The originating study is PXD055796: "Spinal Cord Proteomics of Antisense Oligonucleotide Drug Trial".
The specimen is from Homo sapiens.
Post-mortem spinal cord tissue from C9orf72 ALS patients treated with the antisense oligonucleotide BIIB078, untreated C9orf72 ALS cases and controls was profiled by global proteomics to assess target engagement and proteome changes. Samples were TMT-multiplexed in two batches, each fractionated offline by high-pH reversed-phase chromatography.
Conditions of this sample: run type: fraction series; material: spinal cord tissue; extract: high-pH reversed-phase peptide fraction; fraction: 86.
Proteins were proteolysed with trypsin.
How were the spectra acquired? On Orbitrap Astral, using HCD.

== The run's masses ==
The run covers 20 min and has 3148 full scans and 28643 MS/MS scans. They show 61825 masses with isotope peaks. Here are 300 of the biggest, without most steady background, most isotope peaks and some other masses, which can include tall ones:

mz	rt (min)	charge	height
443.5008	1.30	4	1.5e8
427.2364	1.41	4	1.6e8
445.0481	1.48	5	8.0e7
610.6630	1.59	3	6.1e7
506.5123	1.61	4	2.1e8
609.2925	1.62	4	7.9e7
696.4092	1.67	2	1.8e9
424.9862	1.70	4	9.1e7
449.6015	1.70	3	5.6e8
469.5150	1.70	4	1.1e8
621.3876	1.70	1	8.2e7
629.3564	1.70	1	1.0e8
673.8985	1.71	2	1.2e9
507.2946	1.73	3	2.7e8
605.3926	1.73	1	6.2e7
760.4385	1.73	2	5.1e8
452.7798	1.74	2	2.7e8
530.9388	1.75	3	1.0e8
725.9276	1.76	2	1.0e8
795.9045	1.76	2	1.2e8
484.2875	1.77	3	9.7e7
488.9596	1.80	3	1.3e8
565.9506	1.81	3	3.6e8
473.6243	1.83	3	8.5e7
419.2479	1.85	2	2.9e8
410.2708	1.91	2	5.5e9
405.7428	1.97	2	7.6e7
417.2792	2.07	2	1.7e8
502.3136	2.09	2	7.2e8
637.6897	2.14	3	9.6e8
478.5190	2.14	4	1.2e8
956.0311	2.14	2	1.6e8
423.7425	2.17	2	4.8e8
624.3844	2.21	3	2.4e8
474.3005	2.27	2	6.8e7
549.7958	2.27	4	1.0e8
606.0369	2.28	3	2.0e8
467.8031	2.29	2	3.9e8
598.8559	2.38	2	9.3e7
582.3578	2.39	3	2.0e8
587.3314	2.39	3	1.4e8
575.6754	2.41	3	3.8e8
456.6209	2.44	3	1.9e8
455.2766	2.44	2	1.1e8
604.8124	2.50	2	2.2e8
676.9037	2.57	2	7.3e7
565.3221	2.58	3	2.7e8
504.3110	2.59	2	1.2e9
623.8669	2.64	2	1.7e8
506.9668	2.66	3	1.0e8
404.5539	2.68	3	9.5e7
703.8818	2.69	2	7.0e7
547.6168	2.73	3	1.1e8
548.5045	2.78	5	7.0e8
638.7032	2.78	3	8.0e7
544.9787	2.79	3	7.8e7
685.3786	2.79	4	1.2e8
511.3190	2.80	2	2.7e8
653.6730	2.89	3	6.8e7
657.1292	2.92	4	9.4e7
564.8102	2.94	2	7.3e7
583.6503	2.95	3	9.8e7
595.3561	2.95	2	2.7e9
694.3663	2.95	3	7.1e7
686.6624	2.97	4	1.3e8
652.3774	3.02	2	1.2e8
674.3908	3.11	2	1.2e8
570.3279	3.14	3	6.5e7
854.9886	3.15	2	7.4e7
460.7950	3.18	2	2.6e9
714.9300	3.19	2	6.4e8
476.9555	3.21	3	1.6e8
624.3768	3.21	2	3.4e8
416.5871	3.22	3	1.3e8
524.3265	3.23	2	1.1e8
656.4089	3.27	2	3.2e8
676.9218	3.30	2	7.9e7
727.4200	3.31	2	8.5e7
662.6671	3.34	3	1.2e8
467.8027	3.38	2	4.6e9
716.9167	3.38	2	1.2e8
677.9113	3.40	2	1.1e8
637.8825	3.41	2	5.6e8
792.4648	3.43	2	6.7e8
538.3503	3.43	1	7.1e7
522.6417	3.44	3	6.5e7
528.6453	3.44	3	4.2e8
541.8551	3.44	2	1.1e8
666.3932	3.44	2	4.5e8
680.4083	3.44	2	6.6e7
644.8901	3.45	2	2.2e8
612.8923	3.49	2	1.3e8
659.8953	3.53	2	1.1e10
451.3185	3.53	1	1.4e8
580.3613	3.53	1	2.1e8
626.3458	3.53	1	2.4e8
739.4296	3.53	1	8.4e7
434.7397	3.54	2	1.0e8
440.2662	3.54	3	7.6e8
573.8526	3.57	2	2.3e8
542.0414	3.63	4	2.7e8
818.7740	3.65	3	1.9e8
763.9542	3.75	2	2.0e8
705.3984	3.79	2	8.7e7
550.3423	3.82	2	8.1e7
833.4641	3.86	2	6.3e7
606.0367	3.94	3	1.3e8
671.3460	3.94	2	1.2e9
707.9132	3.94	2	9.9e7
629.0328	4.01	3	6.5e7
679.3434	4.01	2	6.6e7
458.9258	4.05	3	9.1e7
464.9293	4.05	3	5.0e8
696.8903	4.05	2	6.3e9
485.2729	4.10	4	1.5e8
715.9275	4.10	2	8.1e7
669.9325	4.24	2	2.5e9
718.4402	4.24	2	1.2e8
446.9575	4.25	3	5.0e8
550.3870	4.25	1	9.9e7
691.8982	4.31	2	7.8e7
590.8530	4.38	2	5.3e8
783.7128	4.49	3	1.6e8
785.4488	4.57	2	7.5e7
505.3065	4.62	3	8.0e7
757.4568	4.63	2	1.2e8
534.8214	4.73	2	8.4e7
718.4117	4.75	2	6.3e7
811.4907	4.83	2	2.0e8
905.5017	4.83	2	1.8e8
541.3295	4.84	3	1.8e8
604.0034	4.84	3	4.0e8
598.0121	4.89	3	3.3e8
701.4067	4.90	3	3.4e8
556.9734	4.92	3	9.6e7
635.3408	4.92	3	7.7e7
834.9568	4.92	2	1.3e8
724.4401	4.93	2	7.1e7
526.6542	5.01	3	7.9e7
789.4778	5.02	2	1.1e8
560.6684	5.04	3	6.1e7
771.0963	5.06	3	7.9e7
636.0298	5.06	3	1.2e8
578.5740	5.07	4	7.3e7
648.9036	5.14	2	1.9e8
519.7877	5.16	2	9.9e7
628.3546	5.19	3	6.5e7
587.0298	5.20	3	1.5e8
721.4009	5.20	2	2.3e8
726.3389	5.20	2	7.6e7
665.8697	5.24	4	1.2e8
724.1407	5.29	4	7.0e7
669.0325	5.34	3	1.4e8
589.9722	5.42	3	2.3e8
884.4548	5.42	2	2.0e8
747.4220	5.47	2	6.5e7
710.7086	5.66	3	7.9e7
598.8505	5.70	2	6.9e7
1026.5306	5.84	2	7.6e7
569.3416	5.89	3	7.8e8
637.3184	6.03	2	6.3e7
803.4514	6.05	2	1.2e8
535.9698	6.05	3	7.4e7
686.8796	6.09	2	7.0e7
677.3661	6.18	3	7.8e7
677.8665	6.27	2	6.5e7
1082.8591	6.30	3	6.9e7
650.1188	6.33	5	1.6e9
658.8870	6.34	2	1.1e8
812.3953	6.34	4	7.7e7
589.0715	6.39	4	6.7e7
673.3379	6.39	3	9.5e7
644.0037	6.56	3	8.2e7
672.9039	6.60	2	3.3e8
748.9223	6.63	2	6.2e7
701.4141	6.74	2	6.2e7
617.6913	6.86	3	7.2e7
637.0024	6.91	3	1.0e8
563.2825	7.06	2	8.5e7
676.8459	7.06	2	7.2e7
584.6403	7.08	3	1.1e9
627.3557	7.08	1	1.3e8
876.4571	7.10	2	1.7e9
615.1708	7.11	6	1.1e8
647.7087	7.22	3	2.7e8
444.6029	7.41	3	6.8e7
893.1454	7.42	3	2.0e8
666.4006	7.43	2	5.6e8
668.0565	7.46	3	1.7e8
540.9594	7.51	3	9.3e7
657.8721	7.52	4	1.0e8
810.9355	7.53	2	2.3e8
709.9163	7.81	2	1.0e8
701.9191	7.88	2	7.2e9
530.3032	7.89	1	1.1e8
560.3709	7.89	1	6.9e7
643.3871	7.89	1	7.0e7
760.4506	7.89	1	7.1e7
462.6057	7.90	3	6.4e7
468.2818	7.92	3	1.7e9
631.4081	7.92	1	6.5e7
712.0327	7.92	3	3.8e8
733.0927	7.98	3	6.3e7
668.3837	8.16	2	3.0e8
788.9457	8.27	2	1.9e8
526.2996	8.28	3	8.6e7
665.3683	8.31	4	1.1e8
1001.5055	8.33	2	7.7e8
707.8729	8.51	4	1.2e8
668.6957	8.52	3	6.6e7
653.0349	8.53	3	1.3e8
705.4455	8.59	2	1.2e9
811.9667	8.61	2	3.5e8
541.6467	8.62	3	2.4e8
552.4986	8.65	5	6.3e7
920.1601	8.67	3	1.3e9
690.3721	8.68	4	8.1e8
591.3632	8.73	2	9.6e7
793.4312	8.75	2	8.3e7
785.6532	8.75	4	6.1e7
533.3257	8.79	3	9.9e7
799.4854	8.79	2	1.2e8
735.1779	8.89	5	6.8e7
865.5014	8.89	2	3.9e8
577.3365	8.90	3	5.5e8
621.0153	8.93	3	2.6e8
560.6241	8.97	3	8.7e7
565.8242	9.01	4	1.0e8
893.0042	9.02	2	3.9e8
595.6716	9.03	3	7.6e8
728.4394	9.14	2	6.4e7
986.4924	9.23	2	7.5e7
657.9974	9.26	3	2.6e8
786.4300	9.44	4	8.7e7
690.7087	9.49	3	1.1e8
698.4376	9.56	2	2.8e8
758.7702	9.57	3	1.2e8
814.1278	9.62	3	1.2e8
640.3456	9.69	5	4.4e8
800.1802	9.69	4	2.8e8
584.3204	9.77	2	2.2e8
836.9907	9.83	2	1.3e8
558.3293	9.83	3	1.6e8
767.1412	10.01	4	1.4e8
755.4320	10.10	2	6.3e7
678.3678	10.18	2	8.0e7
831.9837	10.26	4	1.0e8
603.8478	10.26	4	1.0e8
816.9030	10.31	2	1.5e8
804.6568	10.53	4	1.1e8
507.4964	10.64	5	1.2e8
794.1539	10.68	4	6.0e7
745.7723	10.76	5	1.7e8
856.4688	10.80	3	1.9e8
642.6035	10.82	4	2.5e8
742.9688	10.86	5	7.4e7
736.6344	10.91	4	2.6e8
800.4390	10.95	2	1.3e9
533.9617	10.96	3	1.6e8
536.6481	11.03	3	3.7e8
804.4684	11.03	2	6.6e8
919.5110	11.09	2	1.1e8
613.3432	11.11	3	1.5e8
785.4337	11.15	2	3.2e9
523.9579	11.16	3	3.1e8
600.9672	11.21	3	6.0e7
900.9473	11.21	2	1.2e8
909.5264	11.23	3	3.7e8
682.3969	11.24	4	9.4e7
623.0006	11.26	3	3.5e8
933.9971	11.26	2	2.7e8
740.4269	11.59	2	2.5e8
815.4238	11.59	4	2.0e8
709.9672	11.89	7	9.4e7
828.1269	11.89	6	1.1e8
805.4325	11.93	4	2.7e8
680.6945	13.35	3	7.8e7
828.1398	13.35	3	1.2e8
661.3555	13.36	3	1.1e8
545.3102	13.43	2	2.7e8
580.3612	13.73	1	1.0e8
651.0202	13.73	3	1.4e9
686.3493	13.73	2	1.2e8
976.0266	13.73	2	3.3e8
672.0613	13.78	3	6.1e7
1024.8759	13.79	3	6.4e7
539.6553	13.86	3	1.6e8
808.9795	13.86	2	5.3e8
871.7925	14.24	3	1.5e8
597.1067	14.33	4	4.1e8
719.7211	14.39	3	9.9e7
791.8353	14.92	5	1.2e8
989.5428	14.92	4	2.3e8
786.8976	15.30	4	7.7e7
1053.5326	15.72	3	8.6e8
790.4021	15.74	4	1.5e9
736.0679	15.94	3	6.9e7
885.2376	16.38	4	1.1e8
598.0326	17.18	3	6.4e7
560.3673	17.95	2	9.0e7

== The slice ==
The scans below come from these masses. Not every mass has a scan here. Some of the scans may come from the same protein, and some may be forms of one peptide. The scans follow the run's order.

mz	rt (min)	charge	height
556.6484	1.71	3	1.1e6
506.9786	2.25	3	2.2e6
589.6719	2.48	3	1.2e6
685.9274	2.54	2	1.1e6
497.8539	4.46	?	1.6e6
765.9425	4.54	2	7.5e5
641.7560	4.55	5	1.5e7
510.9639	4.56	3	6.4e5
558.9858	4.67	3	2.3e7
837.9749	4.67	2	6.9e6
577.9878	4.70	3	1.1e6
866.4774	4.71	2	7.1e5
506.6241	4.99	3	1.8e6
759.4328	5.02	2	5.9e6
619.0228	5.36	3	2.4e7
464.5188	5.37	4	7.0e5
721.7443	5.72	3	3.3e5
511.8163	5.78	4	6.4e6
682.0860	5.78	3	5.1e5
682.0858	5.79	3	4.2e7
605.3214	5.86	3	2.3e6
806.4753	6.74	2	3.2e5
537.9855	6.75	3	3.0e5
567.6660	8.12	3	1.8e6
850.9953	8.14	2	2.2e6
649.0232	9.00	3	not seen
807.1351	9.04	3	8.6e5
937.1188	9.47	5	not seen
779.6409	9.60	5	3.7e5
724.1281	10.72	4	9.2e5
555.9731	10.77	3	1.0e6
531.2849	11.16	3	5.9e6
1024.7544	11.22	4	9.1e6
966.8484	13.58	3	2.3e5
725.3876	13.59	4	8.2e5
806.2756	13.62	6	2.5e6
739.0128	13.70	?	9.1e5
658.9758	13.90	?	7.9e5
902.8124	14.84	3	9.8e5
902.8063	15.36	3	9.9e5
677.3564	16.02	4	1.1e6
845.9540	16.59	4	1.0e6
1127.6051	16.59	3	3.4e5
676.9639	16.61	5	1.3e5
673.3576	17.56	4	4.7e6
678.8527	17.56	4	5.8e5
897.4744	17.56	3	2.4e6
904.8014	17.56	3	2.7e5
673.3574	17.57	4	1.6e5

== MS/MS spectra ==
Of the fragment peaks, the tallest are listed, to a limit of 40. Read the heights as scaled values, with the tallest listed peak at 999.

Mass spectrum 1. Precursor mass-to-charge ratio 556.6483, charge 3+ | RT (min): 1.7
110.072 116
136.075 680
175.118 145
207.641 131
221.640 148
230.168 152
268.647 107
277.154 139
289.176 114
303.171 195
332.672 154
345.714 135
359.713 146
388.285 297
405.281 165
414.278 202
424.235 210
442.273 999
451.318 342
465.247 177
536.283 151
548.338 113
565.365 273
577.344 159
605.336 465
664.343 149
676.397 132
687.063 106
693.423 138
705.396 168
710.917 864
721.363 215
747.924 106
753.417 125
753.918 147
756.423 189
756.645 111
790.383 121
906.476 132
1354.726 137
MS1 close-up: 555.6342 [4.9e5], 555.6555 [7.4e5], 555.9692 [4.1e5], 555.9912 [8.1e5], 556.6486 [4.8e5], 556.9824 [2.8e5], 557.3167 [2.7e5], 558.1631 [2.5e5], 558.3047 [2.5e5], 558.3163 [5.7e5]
Top hit: (+304.21)-HYLEQQNK(+304.21), very high
Source protein: Neurofilament medium polypeptide (NEFM, P07197)
What each peak is: imm H (110.072), imm Y (136.075), b1++ (221.640), internal YL (277.154), b2++ (303.171), b3++ (359.713), a1 (414.278), b4++ (424.235), b1 (442.273), y1 (451.318), y2-NH3 (548.338), y2 (565.365), a2 (577.344), b2 (605.336), y3-NH3 (676.397), y3 (693.423)

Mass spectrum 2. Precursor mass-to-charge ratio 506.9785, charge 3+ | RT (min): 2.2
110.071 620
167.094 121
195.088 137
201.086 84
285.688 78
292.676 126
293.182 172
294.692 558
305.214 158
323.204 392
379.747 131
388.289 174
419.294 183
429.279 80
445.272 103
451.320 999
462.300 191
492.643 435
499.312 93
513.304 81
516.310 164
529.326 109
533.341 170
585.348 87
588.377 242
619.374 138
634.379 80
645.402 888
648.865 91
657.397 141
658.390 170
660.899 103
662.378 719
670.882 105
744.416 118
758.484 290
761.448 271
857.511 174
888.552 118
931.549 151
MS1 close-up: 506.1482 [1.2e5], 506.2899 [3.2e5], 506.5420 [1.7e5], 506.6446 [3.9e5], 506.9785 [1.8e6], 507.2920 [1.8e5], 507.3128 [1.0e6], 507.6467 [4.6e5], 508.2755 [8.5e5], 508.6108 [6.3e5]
Top hit: (+304.21)-R(+0.98)AEVLGHK(+304.21), high
Source protein: Septin-9 (SEPTIN9, Q9UHD8)
What each peak is: imm H (110.071), internal GH-CO (167.094), internal GH (195.088), internal AE (201.086), y2++ (294.692), intact tag (305.214), y3++ (323.204), y4++ (379.747), y5++ (429.279), y1 (451.320), b1 (462.300), b2-NH3 (516.310), y7++ (529.326), b2 (533.341), y2 (588.377), a3 (634.379), y3 (645.402), b3 (662.378), b4-NH3 (744.416), y4 (758.484), b4 (761.448), b5-NH3 (857.511), b6 (931.549)

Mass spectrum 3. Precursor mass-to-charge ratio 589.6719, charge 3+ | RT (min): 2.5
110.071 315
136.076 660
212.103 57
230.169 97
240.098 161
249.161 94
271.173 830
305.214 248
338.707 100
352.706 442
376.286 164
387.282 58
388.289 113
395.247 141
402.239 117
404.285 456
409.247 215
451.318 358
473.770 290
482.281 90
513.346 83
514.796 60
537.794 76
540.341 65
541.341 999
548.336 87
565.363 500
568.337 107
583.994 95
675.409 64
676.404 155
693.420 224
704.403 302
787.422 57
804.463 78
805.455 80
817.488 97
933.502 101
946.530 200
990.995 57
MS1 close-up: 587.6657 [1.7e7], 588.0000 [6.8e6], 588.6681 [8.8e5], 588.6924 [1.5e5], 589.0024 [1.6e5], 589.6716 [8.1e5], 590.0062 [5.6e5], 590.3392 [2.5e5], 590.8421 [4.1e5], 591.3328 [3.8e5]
Compared with scan 1, this peptide measures about 99.07 Da heavier. Recurring here: scan 1's y1, y2 and y3. Shifted by that mass, divided by the ion's charge: scan 1's b1 to 541.341 (b2 here), b1++ to 271.173 (b2++ here), b2 to 704.403 (b3 here), b2++ to 352.706 (b3++ here), b3++ to 409.247 (b4++ here).
Top hit: (+304.21)-VHYLEQQNK(+304.21), very high
Source protein: Neurofilament medium polypeptide (NEFM, P07197)
What each peak is: imm H (110.071), imm Y (136.076), b2++ (271.173), intact tag (305.214), b3++ (352.706), a1 (376.286), b1 (404.285), b4++ (409.247), y1 (451.318), b5++ (473.770), a2 (513.346), b6++ (537.794), b2 (541.341), y2-NH3 (548.336), y2 (565.363), prec-NH3+++ (583.994), y3-H2O (675.409), a3 (676.404), y3 (693.420), b3 (704.403), b4 (817.488), y5-NH3 (933.502), b5 (946.530)

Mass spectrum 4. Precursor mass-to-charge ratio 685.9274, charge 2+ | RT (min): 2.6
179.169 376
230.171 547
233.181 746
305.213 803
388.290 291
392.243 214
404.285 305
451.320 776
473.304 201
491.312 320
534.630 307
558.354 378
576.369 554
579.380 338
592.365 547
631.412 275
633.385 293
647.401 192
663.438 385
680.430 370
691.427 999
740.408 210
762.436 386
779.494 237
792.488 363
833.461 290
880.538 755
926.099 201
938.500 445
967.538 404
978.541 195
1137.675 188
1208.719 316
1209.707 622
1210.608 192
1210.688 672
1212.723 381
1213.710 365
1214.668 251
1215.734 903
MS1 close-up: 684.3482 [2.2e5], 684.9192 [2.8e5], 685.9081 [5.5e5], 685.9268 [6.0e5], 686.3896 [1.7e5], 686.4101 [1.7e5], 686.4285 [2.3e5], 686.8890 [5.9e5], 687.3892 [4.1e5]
Top hit: (+304.21)-SVTVTQK(+304.21), very high
Source protein: Neurofilament medium polypeptide (NEFM, P07197)
What each peak is: intact tag (305.213), b1 (392.243), y1 (451.320), b2-H2O (473.304), b2 (491.312), y2 (579.380), b3 (592.365), a4 (663.438), y3 (680.430), b4 (691.427), y4 (779.494), b5 (792.488), y5 (880.538)

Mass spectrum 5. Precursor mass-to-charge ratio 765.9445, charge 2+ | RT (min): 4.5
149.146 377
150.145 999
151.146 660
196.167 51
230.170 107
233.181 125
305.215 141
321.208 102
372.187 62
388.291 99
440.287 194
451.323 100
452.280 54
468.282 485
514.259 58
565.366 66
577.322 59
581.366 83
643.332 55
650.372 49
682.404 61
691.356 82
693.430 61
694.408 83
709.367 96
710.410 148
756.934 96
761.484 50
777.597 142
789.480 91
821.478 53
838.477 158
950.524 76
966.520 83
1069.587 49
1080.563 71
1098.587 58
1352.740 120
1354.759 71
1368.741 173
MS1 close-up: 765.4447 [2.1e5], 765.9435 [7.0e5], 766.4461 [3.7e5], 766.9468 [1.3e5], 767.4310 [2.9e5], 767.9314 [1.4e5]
Relative to scan 1, the neutral mass is about 137.05 Da lighter. The peaks in common include that scan's y1, y2 and y3. Shifted by that mass: that scan's b2 to 468.282 (b1 here).
Top hit: (+304.21)-YLEQQNK(+304.21), very high
Source protein: Neurofilament medium polypeptide (NEFM, P07197)
What each peak is: intact tag (305.215), a1 (440.287), y1 (451.323), b1 (468.282), y2 (565.366), b2 (581.366), a3 (682.404), y3 (693.430), b3 (710.410), prec-H2O++ (756.934), y4 (821.478), b4 (838.477), y5 (950.524), b5 (966.520), b6 (1080.563)

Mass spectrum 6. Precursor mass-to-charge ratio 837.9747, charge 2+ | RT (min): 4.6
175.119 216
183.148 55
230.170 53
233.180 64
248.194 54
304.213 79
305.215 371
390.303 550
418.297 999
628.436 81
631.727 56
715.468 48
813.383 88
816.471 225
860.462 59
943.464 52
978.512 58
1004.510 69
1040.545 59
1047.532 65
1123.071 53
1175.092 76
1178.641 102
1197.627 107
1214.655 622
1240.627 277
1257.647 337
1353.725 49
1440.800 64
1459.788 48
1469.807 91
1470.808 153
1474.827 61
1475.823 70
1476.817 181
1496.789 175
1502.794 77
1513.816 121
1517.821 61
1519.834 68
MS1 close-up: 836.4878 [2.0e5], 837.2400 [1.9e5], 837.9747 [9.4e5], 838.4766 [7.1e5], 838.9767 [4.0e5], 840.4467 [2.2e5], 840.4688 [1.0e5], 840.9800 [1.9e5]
Top hit: (+304.21)-IPLSGSNQEIR(+0.98)R, very low; (+304.21)-IPLSGSNQ(+0.98)EIRR, very low
The fragments leave the site open.
Source protein: Ermin (ERMN, Q8TAM6), if the peptide is right
What each peak is for the leading candidate: y1 (175.119), intact tag (305.215), a1 (390.303), b1 (418.297), b3 (628.436), b4 (715.468), y8-NH3 (943.464), y9 (1047.532), y11-NH3 (1240.627), y11 (1257.647)

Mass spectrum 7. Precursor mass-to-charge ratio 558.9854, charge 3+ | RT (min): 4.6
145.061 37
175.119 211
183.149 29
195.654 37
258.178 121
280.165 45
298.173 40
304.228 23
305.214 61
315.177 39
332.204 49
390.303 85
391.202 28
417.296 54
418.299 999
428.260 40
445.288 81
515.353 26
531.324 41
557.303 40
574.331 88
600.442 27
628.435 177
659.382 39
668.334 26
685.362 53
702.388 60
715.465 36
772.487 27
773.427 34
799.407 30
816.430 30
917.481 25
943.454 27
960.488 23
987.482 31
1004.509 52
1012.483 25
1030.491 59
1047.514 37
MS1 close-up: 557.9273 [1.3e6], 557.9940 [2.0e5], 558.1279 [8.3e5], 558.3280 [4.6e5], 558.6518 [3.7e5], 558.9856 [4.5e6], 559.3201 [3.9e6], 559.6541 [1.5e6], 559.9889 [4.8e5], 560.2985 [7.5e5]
Top hit: (+304.21)-IPLSGSNQEIR(+0.98)R, high
Source protein: Ermin (ERMN, Q8TAM6)
What each peak is: internal SG (145.061), y1 (175.119), internal PLS-H2O (280.165), internal PLS (298.173), intact tag (305.214), y2-NH3 (315.177), y2 (332.204), a1 (390.303), b1 (418.299), y3-NH3 (428.260), y3 (445.288), b2 (515.353), y4-NH3 (557.303), y4 (574.331), a3 (600.442), b3 (628.435), y5-NH3 (685.362), y5 (702.388), b4 (715.465), b5 (772.487), y6-NH3 (799.407), y6 (816.430), y8-NH3 (943.454), y8 (960.488), y9-NH3 (1030.491), y9 (1047.514)

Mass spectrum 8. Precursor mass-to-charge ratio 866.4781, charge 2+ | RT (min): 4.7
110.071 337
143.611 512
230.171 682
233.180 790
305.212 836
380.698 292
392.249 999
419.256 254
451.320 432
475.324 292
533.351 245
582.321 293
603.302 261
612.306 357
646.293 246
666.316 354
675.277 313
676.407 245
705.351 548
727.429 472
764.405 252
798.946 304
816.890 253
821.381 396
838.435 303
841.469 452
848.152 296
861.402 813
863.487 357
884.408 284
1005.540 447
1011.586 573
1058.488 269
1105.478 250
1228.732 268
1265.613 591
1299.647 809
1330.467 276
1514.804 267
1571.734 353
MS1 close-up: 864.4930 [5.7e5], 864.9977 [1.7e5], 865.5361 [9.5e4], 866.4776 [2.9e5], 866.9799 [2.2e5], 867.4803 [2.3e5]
Top hit: (+304.21)-SGGNTGINFEK(+304.21), very high
Source protein: ATP-dependent RNA helicase DDX3X (DDX3X, O00571) (or a close relative)
What each peak is: b1 (392.249), y1 (451.320), b4-NH3 (603.302), y3 (727.429), y4 (841.469), b8 (1005.540), y6 (1011.586)

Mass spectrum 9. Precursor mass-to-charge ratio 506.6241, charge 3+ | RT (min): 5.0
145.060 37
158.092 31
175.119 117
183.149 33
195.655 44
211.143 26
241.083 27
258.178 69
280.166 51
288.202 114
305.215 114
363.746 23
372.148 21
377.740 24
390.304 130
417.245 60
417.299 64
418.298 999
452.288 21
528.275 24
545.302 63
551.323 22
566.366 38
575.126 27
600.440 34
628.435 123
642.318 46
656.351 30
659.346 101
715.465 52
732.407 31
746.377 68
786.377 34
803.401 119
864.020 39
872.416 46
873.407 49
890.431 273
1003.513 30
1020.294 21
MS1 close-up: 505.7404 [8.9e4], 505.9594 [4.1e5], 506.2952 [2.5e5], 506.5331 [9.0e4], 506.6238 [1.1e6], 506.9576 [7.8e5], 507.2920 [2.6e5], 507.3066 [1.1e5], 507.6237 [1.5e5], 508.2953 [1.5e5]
Compared with scan 7, this peptide measures about 157.08 Da lighter. Recurring here: scan 7's b1, b3, b4 and y1. Moved by the same mass: scan 7's y3 to 288.202 (y2 here), y4 to 417.245 (y3 here), y5 to 545.302 (y4 here), y6 to 659.346 (y5 here), y8 to 803.401 (y7 here).
Top hit: (+304.21)-IPLSGSNQEIR, very high
Source protein: Ermin (ERMN, Q8TAM6)
What each peak is: internal SG (145.060), y1-NH3 (158.092), y1 (175.119), internal PL-CO (183.149), internal PL (211.143), y2 (288.202), intact tag (305.215), internal NQE (372.148), a1 (390.304), y3 (417.245), b1 (418.298), y4-NH3 (528.275), y4 (545.302), a3 (600.440), b3 (628.435), y5-NH3 (642.318), y5 (659.346), b4 (715.465), y6 (746.377), y7-NH3 (786.377), y7 (803.401), y8-H2O (872.416), y8-NH3 (873.407), y8 (890.431), y9 (1003.513)

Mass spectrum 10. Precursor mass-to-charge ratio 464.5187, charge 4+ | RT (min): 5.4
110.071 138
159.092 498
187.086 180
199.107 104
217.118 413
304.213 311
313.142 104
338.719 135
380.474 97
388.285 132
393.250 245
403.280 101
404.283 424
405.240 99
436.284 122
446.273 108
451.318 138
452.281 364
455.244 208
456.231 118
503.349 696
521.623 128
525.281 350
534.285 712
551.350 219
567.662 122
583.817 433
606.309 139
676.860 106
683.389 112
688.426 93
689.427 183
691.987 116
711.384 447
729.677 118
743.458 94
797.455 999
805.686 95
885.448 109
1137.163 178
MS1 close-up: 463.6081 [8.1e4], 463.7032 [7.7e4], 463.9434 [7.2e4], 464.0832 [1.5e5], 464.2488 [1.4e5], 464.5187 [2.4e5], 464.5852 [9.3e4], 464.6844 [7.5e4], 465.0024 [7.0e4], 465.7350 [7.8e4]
Top hit: (+304.21)-VVWVEESDK(+304.21)R, very high
Source protein: ATP-dependent RNA helicase DDX3X (DDX3X, O00571)
What each peak is: imm W (159.092), y2++ (304.213), b1 (404.283), y4++ (405.240), b2 (503.349), y6-H2O++ (525.281), y6++ (534.285), y7++ (583.817), y8++ (676.860), b3 (689.427)

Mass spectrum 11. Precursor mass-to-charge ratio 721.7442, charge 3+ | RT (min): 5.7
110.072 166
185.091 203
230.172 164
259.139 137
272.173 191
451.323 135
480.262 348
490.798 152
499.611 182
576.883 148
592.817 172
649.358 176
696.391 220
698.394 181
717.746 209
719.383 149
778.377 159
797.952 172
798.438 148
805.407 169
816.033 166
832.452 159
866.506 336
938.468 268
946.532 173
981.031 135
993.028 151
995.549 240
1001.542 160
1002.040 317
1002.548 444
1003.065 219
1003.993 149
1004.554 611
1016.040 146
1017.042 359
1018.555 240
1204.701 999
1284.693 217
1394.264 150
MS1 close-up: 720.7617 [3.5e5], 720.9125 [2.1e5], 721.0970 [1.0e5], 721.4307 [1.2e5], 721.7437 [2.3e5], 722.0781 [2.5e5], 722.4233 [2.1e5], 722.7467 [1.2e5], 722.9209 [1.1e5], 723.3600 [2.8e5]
Top hit: (+304.21)-TQGPRDPQLPTVSPLPR, high
Source protein: Microtubule-associated protein 6 (MAP6, Q96JE9)
What each peak is: y2 (272.173), b6++ (480.262), b8++ (592.817), b9++ (649.358), b12++ (797.952), b13-H2O++ (832.452), y8 (866.506), b15++ (946.532), y11 (1204.701)

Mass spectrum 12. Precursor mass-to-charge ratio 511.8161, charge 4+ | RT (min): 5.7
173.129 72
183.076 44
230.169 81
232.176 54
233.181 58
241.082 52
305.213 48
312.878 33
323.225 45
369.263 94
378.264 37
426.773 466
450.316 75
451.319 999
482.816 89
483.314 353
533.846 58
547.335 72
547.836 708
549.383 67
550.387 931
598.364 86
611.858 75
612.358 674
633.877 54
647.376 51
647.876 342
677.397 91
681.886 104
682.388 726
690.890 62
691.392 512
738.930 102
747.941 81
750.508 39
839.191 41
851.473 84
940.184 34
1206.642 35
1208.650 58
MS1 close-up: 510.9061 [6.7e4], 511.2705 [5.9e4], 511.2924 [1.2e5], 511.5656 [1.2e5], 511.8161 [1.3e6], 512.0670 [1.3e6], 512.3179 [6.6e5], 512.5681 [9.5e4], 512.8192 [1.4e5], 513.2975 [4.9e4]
Top hit: (+304.21)-K(+304.21)DIEEASLVK(+304.21), very high
Source protein: Neurofilament medium polypeptide (NEFM, P07197)
What each peak is: intact tag (305.213), b1++ (369.263), b2++ (426.773), y1 (451.319), b3++ (483.314), b4++ (547.836), y2 (550.387), b5++ (612.358), b6++ (647.876), b7-H2O++ (682.388), b7++ (691.392), b8-H2O++ (738.930), b8++ (747.941), y4 (750.508)

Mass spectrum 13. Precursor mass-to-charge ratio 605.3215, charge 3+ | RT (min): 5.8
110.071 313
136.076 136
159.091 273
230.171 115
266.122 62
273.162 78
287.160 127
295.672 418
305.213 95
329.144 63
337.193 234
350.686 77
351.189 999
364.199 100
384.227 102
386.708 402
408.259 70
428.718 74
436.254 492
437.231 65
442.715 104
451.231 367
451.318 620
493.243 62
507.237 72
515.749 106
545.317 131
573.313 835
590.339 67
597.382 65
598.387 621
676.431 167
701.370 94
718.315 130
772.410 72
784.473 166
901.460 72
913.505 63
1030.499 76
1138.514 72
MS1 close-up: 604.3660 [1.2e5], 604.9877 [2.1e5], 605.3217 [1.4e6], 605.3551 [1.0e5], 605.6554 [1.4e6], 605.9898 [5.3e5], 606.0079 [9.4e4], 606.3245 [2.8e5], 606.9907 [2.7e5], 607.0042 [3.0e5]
Top hit: (+304.21)-MHQAEEWFK(+304.21), very high
Source protein: Neurofilament medium polypeptide (NEFM, P07197)
What each peak is: imm H (110.071), imm W (159.091), internal HQ (266.122), b2++ (287.160), intact tag (305.213), internal QAE (329.144), b3++ (351.189), y3-NH3++ (384.227), b4++ (386.708), a1 (408.259), b1 (436.254), b5-NH3++ (442.715), b5++ (451.231), y1 (451.318), b6-NH3++ (507.237), b6++ (515.749), a2 (545.317), b2 (573.313), y2 (598.387), b3 (701.370), b4 (772.410), y3 (784.473), y4 (913.505), b6 (1030.499)

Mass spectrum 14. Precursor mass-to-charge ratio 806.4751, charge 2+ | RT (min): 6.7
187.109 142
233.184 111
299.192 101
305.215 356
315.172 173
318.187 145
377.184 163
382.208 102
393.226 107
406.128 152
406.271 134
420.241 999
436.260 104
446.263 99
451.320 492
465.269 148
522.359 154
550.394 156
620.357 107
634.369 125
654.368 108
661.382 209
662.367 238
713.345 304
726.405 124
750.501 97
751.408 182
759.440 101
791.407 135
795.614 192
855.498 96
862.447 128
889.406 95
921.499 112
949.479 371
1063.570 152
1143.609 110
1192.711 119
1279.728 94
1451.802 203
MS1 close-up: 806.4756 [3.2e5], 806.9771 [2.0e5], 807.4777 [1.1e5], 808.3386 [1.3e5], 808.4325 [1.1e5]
Top hit: (+304.21)-DIEEASLVK(+304.21), very high
Source protein: Neurofilament medium polypeptide (NEFM, P07197)
What each peak is: intact tag (305.215), b1 (420.241), y1 (451.320), a3 (634.369), b3 (662.367), y4 (750.501), b4 (791.407), b5 (862.447), b6 (949.479), y8 (1192.711)

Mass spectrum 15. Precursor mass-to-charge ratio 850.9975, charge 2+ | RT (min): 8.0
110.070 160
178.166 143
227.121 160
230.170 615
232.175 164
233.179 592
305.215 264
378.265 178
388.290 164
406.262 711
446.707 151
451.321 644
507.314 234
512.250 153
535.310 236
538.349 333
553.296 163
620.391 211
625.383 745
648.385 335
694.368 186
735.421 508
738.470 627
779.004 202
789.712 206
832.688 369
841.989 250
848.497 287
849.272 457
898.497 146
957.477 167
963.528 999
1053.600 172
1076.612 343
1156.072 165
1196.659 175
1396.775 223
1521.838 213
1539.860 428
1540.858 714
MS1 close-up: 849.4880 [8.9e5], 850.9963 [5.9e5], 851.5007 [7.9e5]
Top hit: (+304.21)-TELSIDISSK(+304.21), very high
Source protein: Septin-9 (SEPTIN9, Q9UHD8)
What each peak is: intact tag (305.215), a1 (378.265), b1 (406.262), y1 (451.321), a2 (507.314), b2 (535.310), y2 (538.349), a3 (620.391), y3 (625.383), b3 (648.385), b4 (735.421), y4 (738.470), prec-H2O++ (841.989), b5 (848.497), b6 (963.528), y7 (1053.600), b7 (1076.612)

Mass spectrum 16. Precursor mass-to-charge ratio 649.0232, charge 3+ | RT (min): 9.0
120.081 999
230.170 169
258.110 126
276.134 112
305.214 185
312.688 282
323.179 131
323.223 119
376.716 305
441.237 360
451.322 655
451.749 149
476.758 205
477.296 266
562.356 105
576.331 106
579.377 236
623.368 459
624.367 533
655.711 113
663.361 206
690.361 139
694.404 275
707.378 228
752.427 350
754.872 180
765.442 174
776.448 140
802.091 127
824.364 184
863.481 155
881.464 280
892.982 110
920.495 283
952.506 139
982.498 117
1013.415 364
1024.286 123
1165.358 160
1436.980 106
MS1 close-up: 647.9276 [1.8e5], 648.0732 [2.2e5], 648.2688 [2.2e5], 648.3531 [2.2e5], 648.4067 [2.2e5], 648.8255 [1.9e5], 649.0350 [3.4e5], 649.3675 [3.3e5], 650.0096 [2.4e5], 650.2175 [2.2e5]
Top hit: (+304.21)-TAFQEALDAAGDK(+304.21), very high
Source protein: Thioredoxin (TXN, P10599)
What each peak is: imm F (120.081), internal QE (258.110), internal FQ (276.134), intact tag (305.214), y10+++ (441.237), y1 (451.322), b2 (477.296), y3 (623.368), b3 (624.367), y4 (694.404), b4 (752.427), y5 (765.442), b5 (881.464), b6 (952.506)

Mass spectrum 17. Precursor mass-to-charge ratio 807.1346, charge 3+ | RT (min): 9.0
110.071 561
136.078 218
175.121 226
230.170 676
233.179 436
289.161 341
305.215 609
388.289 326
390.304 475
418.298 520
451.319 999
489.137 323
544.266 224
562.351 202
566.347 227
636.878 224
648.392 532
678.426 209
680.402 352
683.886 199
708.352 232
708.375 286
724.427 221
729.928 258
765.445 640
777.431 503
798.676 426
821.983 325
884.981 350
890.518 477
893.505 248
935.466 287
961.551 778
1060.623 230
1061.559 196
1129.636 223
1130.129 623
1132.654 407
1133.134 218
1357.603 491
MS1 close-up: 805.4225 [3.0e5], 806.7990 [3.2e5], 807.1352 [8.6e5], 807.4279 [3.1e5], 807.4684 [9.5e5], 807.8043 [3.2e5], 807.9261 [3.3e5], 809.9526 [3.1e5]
Top hit: (+304.21)-ITEELAVSMK(+304.21)EEK(+304.21), very high
Source protein: Neurofilament medium polypeptide (NEFM, P07197)
What each peak is: intact tag (305.215), a1 (390.304), b1 (418.298), y1 (451.319), y2-H2O (562.351), y5++ (636.878), b3 (648.392), y7++ (729.928), y8++ (765.445), b4 (777.431), y9++ (821.983), b5 (890.518), b6 (961.551), b7 (1060.623), b8-H2O (1129.636)

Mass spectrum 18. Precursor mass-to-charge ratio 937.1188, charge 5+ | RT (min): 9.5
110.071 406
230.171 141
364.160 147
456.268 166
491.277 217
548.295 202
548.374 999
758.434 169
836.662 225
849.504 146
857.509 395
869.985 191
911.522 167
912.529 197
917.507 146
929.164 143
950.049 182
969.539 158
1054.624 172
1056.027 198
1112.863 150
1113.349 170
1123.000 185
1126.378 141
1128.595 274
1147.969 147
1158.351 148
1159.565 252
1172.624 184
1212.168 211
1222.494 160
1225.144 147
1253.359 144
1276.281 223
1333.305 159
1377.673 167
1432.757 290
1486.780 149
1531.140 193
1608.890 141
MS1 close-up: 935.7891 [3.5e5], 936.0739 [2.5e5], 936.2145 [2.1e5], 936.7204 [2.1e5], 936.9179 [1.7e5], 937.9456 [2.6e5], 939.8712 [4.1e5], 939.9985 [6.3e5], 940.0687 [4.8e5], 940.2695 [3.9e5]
Top hit: (+304.21)-GEGPIVPAPVK(+304.21)DEGPMVSAPIK(+304.21)DQDPMVPEHPK(+304.21) with an M+3 precursor, low
Source protein: Microtubule-associated protein 6 (MAP6, Q96JE9), if the peptide is right
What each peak is: imm H (110.071), internal PEH (364.160), y5++ (456.268), b2 (491.277), b3 (548.295), y2 (548.374), b5 (758.434), b6 (857.509), y5 (911.522), y5 isotope (912.529), b14-NH3++ (969.539), b19-NH3++ (1212.168)

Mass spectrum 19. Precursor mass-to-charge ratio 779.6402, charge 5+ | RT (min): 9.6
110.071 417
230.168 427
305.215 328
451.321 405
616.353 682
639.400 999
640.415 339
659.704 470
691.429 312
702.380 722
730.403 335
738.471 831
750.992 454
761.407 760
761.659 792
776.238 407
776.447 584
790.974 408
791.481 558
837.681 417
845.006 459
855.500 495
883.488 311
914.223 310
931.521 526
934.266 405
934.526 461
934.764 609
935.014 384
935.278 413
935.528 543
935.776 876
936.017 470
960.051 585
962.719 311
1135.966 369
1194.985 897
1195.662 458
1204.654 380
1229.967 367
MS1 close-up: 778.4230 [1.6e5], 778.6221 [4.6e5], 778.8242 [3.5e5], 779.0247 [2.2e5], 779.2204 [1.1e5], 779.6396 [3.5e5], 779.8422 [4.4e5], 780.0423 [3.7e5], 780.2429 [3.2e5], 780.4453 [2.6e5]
Top hit: (+304.21)-SVTVTQK(+304.21)VEEHEETFEEK(+304.21)LVSTK(+304.21), high
Source protein: Neurofilament medium polypeptide (NEFM, P07197)
What each peak is: imm H (110.071), intact tag (305.215), y1 (451.321), b11+++ (616.353), y3 (639.400), b4 (691.429), b13+++ (702.380), y4 (738.471), prec-NH3^5 (776.238), b9++ (790.974), b9++ isotope (791.481), y9++ (845.006), b10++ (855.500), y11++ (960.051)

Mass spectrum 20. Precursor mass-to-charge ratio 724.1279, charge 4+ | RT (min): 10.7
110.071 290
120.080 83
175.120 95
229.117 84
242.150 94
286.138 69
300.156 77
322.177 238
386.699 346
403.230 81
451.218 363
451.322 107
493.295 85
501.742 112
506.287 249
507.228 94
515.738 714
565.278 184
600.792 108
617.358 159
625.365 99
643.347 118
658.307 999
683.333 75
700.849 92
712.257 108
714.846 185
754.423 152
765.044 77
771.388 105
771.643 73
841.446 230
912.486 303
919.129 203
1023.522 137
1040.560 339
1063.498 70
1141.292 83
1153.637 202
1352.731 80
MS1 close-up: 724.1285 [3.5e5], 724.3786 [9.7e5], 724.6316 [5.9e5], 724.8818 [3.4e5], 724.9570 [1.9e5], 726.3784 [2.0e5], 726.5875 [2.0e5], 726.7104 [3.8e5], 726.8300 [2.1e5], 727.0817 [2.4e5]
Top hit: (+304.21)-SNHEEEVADLLAQIQASHITVER, very high
Source protein: Neurofilament medium polypeptide (NEFM, P07197)
What each peak is: imm H (110.071), y1 (175.120), internal EV (229.117), internal QI (242.150), internal VAD (286.138), internal EVA (300.156), b3++ (322.177), b4++ (386.699), y3 (403.230), b5++ (451.218), b2 (506.287), b6-NH3++ (507.228), b6++ (515.738), b7++ (565.278), b8++ (600.792), y5 (617.358), b3 (643.347), b9++ (658.307), b10++ (714.846), y6 (754.423), b11++ (771.388), y7 (841.446), y8 (912.486), y9-NH3 (1023.522), y9 (1040.560), y10 (1153.637), y12 (1352.731)

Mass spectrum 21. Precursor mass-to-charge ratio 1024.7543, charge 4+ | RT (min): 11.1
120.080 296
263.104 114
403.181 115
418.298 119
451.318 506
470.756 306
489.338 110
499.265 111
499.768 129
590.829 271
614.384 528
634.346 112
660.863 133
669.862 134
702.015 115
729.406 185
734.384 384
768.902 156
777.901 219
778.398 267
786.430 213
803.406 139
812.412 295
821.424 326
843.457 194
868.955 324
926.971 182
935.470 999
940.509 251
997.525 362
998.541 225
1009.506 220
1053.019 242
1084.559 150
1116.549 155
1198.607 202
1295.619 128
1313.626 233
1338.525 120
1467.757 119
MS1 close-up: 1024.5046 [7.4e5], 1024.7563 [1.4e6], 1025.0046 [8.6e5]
Top hit: (+304.21)-LAYSSAM(+15.99)LSSAESSLDFSQSSSLLNGGSGPGGDYK(+304.21) with an M+1 precursor, moderate; (+304.21)-LAYSSAM(+15.99)LSSAESSLDFSQSSSLLN(+0.98)GGSGPGGDYK(+304.21), very low
Deamidation and a 13C precursor both add about 1 Da.
Source protein: Neurofilament medium polypeptide (NEFM, P07197)
What each peak is for the leading candidate: imm F (120.080), internal SSLD (403.181), b1 (418.298), y1 (451.318), y6++ (470.756), b2 (489.338), y7++ (499.265), y7++ isotope (499.768), y2 (614.384), y3 (729.406), y4 (786.430), y5 (843.457), y6 (940.509), y7 (997.525), y8 (1084.559), y10 (1198.607), y11-NH3 (1295.619), b12-CH4SO (1467.757)

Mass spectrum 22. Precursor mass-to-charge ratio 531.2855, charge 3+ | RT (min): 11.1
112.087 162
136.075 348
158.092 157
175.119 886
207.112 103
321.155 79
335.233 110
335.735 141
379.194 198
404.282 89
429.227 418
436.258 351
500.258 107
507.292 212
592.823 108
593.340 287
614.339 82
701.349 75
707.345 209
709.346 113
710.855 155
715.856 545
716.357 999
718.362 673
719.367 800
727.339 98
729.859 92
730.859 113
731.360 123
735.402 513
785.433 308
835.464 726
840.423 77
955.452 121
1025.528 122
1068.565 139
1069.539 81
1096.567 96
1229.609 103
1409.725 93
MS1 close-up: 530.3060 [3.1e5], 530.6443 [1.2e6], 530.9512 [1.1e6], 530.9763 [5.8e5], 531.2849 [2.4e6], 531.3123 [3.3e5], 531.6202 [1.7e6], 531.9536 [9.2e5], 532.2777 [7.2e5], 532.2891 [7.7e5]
Top hit: (+304.21)-MALDIEIAAYR plus a sodium ion in place of a proton (+21.982 Da), site not determined, high
Source protein: Neurofilament medium polypeptide (NEFM, P07197) (or a close relative)
What each peak is: imm R-NH3 (112.087), imm Y (136.075), y1-NH3 (158.092), y1 (175.119), y2-NH3 (321.155), y7++ (429.227), b1 (436.258), b2 (507.292), y5 (593.340), y6-NH3 (727.339), b4 (735.402), y7-NH3 (840.423), y8-NH3 (955.452)

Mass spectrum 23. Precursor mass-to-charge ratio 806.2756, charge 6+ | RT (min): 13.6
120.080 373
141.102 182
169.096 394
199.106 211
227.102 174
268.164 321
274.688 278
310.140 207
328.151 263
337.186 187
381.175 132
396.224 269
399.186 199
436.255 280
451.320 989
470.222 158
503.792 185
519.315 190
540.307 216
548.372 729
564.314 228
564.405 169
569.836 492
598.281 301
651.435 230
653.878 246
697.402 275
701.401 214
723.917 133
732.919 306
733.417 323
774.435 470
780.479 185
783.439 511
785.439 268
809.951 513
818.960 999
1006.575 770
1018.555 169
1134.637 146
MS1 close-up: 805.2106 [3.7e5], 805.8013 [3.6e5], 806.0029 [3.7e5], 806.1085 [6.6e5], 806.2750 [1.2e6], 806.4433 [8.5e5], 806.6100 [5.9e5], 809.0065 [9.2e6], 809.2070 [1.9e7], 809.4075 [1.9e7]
Top hit: (+304.21)-QK(+304.21)GDTPASATAPTEAAQIISAAGDTLSVPAPAVQPEESLK(+304.21) with an M+2 precursor, high
Source protein: MICOS complex subunit MIC60 (IMMT, Q16891)
What each peak is: internal PA-CO (141.102), internal PA (169.096), internal TP (199.106), internal PE (227.102), internal VPA (268.164), internal PTE-H2O (310.140), internal PTE (328.151), internal PAPA (337.186), internal PAVQ (396.224), internal APTE (399.186), internal PAPAV (436.255), y1 (451.320), internal PTEAA (470.222), y6++ (503.792), b4++ (519.315), internal PAPAVQ (564.314), y2 (564.405), b5++ (569.836), internal PTEAAQ (598.281), y3 (651.435), b7++ (653.878), b8++ (697.402), y10++ (701.401), b9-H2O++ (723.917), b9++ (732.919), b9++ isotope (733.417), b10-H2O++ (774.435), y4 (780.479), b10++ (783.439), y12++ (785.439), b11-H2O++ (809.951), b11++ (818.960), y6 (1006.575), y7 (1134.637)

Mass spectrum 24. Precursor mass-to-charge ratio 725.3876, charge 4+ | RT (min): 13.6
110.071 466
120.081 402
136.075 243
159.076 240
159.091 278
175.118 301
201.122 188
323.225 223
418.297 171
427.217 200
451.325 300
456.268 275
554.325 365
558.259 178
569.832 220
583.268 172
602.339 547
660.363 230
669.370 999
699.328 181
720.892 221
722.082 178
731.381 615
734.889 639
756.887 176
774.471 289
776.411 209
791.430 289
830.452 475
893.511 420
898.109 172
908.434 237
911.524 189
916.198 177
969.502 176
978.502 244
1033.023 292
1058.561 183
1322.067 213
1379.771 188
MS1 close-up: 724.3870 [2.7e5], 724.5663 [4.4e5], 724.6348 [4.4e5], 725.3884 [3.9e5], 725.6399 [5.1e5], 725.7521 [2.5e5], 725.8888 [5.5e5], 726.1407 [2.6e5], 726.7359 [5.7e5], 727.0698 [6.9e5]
Top hit: (+304.21)-LQVEHPVTEMITGTDLVEWQLR, very high
Source protein: Methylcrotonoyl-CoA carboxylase subunit alpha, mitochondrial (MCCC1, Q96RQ3)
What each peak is: imm H (110.071), internal TG (159.076), imm W (159.091), y1 (175.118), internal VT (201.122), b1 (418.297), internal PVTE (427.217), b5++ (456.268), b7++ (554.325), internal PVTEM (558.259), y4 (602.339), b9-H2O++ (660.363), b9++ (669.370), prec-H2O++++ (720.892), y5 (731.381), b10++ (734.889), b4 (774.471), b11++ (791.430), y6 (830.452), b5-H2O (893.511), b5 (911.524), b15-H2O++ (969.502), b15++ (978.502), y8 (1058.561)

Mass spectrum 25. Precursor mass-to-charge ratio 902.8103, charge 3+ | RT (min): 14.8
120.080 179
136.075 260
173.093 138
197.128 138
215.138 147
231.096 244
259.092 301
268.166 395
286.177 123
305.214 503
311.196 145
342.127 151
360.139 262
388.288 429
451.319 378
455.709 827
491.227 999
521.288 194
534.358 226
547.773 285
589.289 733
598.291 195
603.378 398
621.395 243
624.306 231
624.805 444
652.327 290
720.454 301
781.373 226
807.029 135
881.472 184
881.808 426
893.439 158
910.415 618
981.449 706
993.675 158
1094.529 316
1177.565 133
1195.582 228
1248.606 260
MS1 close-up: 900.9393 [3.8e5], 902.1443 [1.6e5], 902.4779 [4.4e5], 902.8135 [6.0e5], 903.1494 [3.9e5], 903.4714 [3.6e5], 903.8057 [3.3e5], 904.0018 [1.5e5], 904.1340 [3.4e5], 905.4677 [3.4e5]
Top hit: (+304.21)-SEMEEALTAITEELAVSM(+15.99)K(+304.21), high
Source protein: Neurofilament medium polypeptide (NEFM, P07197)
What each peak is: internal ALT-H2O (268.166), internal ALT (286.177), intact tag (305.214), internal TEE-H2O (342.127), internal TEE (360.139), y1 (451.319), b2 (521.288), y2-CH4SO (534.358), b3 (652.327), y4-CH4SO (720.454), b4 (781.373), prec-CH4SO+++ (881.472), prec-CH4SO+++ isotope (881.808), b5 (910.415), b6 (981.449), b7 (1094.529), b8-H2O (1177.565), b8 (1195.582), b9-H2O (1248.606)

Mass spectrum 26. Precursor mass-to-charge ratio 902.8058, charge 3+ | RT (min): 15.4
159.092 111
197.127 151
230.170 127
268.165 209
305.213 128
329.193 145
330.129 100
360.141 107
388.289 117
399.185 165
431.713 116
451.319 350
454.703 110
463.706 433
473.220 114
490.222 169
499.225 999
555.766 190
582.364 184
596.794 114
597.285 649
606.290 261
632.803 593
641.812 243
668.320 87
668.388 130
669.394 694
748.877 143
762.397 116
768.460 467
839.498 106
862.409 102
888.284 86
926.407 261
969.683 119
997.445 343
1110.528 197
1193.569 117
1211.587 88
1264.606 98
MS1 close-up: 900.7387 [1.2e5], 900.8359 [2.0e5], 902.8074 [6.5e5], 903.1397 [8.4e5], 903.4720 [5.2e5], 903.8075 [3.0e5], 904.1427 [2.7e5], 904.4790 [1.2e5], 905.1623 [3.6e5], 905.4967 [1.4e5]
Top hit: (+304.21)-SEM(+15.99)EEALTAITEELAVSMK(+304.21), very high
Source protein: Neurofilament medium polypeptide (NEFM, P07197)
What each peak is: intact tag (305.213), internal EEA (330.129), internal TEE (360.141), y1 (451.319), internal ITEE (473.220), y2 (582.364), b3 (668.320), y3 (669.394), y4 (768.460), y5 (839.498), b5-CH4SO (862.409), b5 (926.407), b6 (997.445), b7 (1110.528), b8-H2O (1193.569), b8 (1211.587), b9-H2O (1264.606)

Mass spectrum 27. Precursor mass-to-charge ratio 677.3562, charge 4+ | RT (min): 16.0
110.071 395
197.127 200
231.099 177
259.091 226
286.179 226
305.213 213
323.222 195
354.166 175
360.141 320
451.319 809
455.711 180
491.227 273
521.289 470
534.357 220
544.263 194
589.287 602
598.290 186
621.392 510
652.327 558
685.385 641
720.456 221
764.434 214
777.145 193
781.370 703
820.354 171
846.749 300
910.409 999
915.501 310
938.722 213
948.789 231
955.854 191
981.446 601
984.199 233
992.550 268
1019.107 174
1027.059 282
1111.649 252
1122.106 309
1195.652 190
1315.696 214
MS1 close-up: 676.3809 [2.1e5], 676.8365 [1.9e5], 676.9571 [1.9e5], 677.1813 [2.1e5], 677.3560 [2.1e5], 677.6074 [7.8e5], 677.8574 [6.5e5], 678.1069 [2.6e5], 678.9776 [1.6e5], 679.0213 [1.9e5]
Same neutral mass as scan 25, in a different charge state. The peaks in common include that scan's b2, b3, b4, b5, b6 and y1.
Top hit: (+304.21)-SEMEEALTAITEELAVSM(+15.99)K(+304.21), high
Source protein: Neurofilament medium polypeptide (NEFM, P07197)
What each peak is: intact tag (305.213), internal TEE (360.141), y1 (451.319), b2 (521.289), y2-CH4SO (534.357), b3 (652.327), y3 (685.385), y4-CH4SO (720.456), b4 (781.370), b5 (910.409), b6 (981.446)

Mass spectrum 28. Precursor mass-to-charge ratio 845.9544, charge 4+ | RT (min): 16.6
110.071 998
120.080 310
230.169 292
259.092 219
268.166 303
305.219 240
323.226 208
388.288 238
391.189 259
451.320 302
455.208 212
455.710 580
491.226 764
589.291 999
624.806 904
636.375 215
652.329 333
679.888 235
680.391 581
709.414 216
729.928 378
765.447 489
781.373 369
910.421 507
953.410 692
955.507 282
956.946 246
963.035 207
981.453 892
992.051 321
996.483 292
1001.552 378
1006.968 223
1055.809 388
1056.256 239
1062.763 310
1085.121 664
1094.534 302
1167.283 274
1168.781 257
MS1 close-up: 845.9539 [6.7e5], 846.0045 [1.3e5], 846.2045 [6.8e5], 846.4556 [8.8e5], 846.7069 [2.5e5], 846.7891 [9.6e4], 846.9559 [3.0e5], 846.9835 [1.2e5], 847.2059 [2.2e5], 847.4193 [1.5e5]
Against scan 17, this peptide measures about 961.41 Da heavier. Recurring here: scan 17's y1, y7++ and y8++.
Top hit: (+304.21)-SEMEEALTAITEELAVSMK(+304.21)EEK(+304.21), very high
Source protein: Neurofilament medium polypeptide (NEFM, P07197)
What each peak is: y1 (451.320), b3 (652.329), y6++ (680.391), y7++ (729.928), y8++ (765.447), b4 (781.373), b5 (910.421), b6 (981.453), y12++ (1001.552), b7 (1094.534)

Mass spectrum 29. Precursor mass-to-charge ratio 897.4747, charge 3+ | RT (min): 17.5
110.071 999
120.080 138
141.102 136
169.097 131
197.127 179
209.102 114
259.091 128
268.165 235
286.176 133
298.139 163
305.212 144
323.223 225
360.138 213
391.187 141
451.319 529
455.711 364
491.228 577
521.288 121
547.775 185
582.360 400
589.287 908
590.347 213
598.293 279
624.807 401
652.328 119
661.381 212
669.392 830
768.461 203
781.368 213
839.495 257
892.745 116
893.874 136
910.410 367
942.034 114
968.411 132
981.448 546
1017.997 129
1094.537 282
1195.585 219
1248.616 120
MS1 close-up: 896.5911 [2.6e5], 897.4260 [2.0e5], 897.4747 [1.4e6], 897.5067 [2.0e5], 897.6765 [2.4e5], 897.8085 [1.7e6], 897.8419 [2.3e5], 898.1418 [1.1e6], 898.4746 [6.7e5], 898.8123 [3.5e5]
Compared with scan 26, the neutral mass is about 15.99 Da lighter. Shared peaks include that scan's y1, y2, y3, y4 and y5. Shifted by that mass: that scan's b3 to 652.328, b5 to 910.410, b6 to 981.448, b7 to 1094.537, b8 to 1195.585.
Top hit: (+304.21)-SEMEEALTAITEELAVSMK(+304.21), very high
Source protein: Neurofilament medium polypeptide (NEFM, P07197)
What each peak is: internal ALT-H2O (268.165), internal ALT (286.176), intact tag (305.212), internal TEE (360.138), y1 (451.319), b2 (521.288), y2 (582.360), b3 (652.328), y3 (669.392), y4 (768.461), b4 (781.368), y5 (839.495), b5 (910.410), b6 (981.448), b7 (1094.537), b8 (1195.585), b9-H2O (1248.616)

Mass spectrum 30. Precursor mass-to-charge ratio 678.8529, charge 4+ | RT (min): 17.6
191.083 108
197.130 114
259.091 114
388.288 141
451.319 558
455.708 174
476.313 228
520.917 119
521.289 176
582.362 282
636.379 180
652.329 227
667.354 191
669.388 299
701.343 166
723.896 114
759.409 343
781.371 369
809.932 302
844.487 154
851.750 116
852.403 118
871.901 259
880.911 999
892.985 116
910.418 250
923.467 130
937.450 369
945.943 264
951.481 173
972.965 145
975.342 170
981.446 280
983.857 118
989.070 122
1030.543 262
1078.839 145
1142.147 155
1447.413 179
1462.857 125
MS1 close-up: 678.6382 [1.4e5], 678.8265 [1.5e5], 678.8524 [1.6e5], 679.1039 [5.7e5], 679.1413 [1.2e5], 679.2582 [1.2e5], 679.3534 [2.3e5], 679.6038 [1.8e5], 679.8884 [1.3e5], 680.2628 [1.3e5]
Relative to scan 29, the neutral mass is about 21.98 Da heavier. Recurring here: scan 29's b2, b3, b4, b5, b6, y1, y2 and y3.
Top hit: (+304.21)-SEMEEALTAITEELAVSMK(+304.21) + a sodium ion in place of a proton (+21.982 Da) (site open), high
Source protein: Neurofilament medium polypeptide (NEFM, P07197)
What each peak is: y1 (451.319), b2 (521.289), y2 (582.362), b3 (652.329), y9++ (667.354), y3 (669.388), y10++ (723.896), y11++ (759.409), b4 (781.371), y12++ (809.932), y14-H2O++ (892.985), b5 (910.418), b6 (981.446)

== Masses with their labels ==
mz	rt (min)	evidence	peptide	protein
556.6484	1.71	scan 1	(+304.21)-HYLEQQNK(+304.21)	NEFM
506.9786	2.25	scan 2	(+304.21)-R(+0.98)AEVLGHK(+304.21)	SEPTIN9
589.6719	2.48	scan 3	(+304.21)-VHYLEQQNK(+304.21)	NEFM
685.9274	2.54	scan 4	(+304.21)-SVTVTQK(+304.21)	NEFM
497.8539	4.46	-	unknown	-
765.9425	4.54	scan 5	(+304.21)-YLEQQNK(+304.21)	NEFM
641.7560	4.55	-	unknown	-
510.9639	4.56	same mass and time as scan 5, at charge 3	(+304.21)-YLEQQNK(+304.21)	NEFM
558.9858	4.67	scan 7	(+304.21)-IPLSGSNQEIR(+0.98)R	ERMN
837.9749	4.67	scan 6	(+304.21)-IPLSGSNQEIR(+0.98)R (only a guess)	ERMN, if the peptide is right
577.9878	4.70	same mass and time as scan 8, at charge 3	(+304.21)-SGGNTGINFEK(+304.21)	DDX3X (or a close relative)
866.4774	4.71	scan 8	(+304.21)-SGGNTGINFEK(+304.21)	DDX3X (or a close relative)
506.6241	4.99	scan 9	(+304.21)-IPLSGSNQEIR	ERMN
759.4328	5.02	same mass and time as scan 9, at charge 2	(+304.21)-IPLSGSNQEIR	ERMN
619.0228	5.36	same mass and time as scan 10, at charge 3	(+304.21)-VVWVEESDK(+304.21)R	DDX3X
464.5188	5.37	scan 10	(+304.21)-VVWVEESDK(+304.21)R	DDX3X
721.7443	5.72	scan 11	(+304.21)-TQGPRDPQLPTVSPLPR	MAP6
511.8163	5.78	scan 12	(+304.21)-K(+304.21)DIEEASLVK(+304.21)	NEFM
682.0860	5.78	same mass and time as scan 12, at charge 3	(+304.21)-K(+304.21)DIEEASLVK(+304.21)	NEFM
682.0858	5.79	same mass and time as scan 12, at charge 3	(+304.21)-K(+304.21)DIEEASLVK(+304.21)	NEFM
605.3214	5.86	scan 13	(+304.21)-MHQAEEWFK(+304.21)	NEFM
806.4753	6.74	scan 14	(+304.21)-DIEEASLVK(+304.21)	NEFM
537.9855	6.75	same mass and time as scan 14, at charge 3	(+304.21)-DIEEASLVK(+304.21)	NEFM
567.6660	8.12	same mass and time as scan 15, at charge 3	(+304.21)-TELSIDISSK(+304.21)	SEPTIN9
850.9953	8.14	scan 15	(+304.21)-TELSIDISSK(+304.21)	SEPTIN9
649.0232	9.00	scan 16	(+304.21)-TAFQEALDAAGDK(+304.21)	TXN
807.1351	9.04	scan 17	(+304.21)-ITEELAVSMK(+304.21)EEK(+304.21)	NEFM
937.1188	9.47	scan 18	(+304.21)-GEGPIVPAPVK(+304.21)DEGPMVSAPIK(+304.21)DQDPMVPEHPK(+304.21) with an M+3 precursor (uncertain)	MAP6, if the peptide is right
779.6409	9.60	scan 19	(+304.21)-SVTVTQK(+304.21)VEEHEETFEEK(+304.21)LVSTK(+304.21)	NEFM
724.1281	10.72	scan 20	(+304.21)-SNHEEEVADLLAQIQASHITVER	NEFM
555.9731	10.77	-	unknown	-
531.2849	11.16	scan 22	(+304.21)-MALDIEIAAYR + a sodium ion in place of a proton (+21.982 Da) (site open)	NEFM (or a close relative)
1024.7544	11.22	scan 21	(+304.21)-LAYSSAM(+15.99)LSSAESSLDFSQSSSLLNGGSGPGGDYK(+304.21) with an M+1 precursor (uncertain)	NEFM
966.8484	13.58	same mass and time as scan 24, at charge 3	(+304.21)-LQVEHPVTEMITGTDLVEWQLR	MCCC1
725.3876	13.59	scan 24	(+304.21)-LQVEHPVTEMITGTDLVEWQLR	MCCC1
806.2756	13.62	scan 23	(+304.21)-QK(+304.21)GDTPASATAPTEAAQIISAAGDTLSVPAPAVQPEESLK(+304.21) with an M+2 precursor	IMMT
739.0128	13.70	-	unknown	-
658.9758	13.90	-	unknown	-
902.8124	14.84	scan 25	(+304.21)-SEMEEALTAITEELAVSM(+15.99)K(+304.21)	NEFM
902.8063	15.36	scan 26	(+304.21)-SEM(+15.99)EEALTAITEELAVSMK(+304.21)	NEFM
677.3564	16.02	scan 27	(+304.21)-SEMEEALTAITEELAVSM(+15.99)K(+304.21)	NEFM
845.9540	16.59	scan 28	(+304.21)-SEMEEALTAITEELAVSMK(+304.21)EEK(+304.21)	NEFM
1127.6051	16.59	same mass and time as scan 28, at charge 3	(+304.21)-SEMEEALTAITEELAVSMK(+304.21)EEK(+304.21)	NEFM
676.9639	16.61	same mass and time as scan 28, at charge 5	(+304.21)-SEMEEALTAITEELAVSMK(+304.21)EEK(+304.21)	NEFM
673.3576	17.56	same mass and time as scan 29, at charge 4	(+304.21)-SEMEEALTAITEELAVSMK(+304.21)	NEFM
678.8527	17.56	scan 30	(+304.21)-SEMEEALTAITEELAVSMK(+304.21) with a sodium ion in place of a proton (+21.982 Da) (unlocalised)	NEFM
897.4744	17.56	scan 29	(+304.21)-SEMEEALTAITEELAVSMK(+304.21)	NEFM
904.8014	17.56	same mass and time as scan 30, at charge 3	(+304.21)-SEMEEALTAITEELAVSMK(+304.21) and a sodium ion in place of a proton (+21.982 Da), position not fixed by the fragments	NEFM
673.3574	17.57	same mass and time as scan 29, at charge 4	(+304.21)-SEMEEALTAITEELAVSMK(+304.21)	NEFM

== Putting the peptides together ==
- Scans 1, 3, 4, 5, 12, 13, 14, 17, 19, 20, 21, 22, 25, 26, 27, 28, 29 and 30: 14 peptides of Neurofilament medium polypeptide (NEFM, P07197). These scans cover residues 61-95, 119-127, 208-217, 236-258, 285-293, 392-402, 467-488 and 876-898 of its 916 residues. 1 of the peptides could also come from a close relative.
- Scans 2 and 15: 2 peptides of Septin-9 (SEPTIN9, Q9UHD8). These scans cover residues 108-117 and 134-141 of its 586 residues.
- Scans 7 and 9: 2 peptides of Ermin (ERMN, Q8TAM6). These scans cover residues 118-129 of its 284 residues. Scan 6 may belong here too.
- Scans 8 and 10: 2 peptides of ATP-dependent RNA helicase DDX3X (DDX3X, O00571). These scans cover residues 152-162 and 419-428 of its 662 residues. 1 of the peptides could also come from a close relative.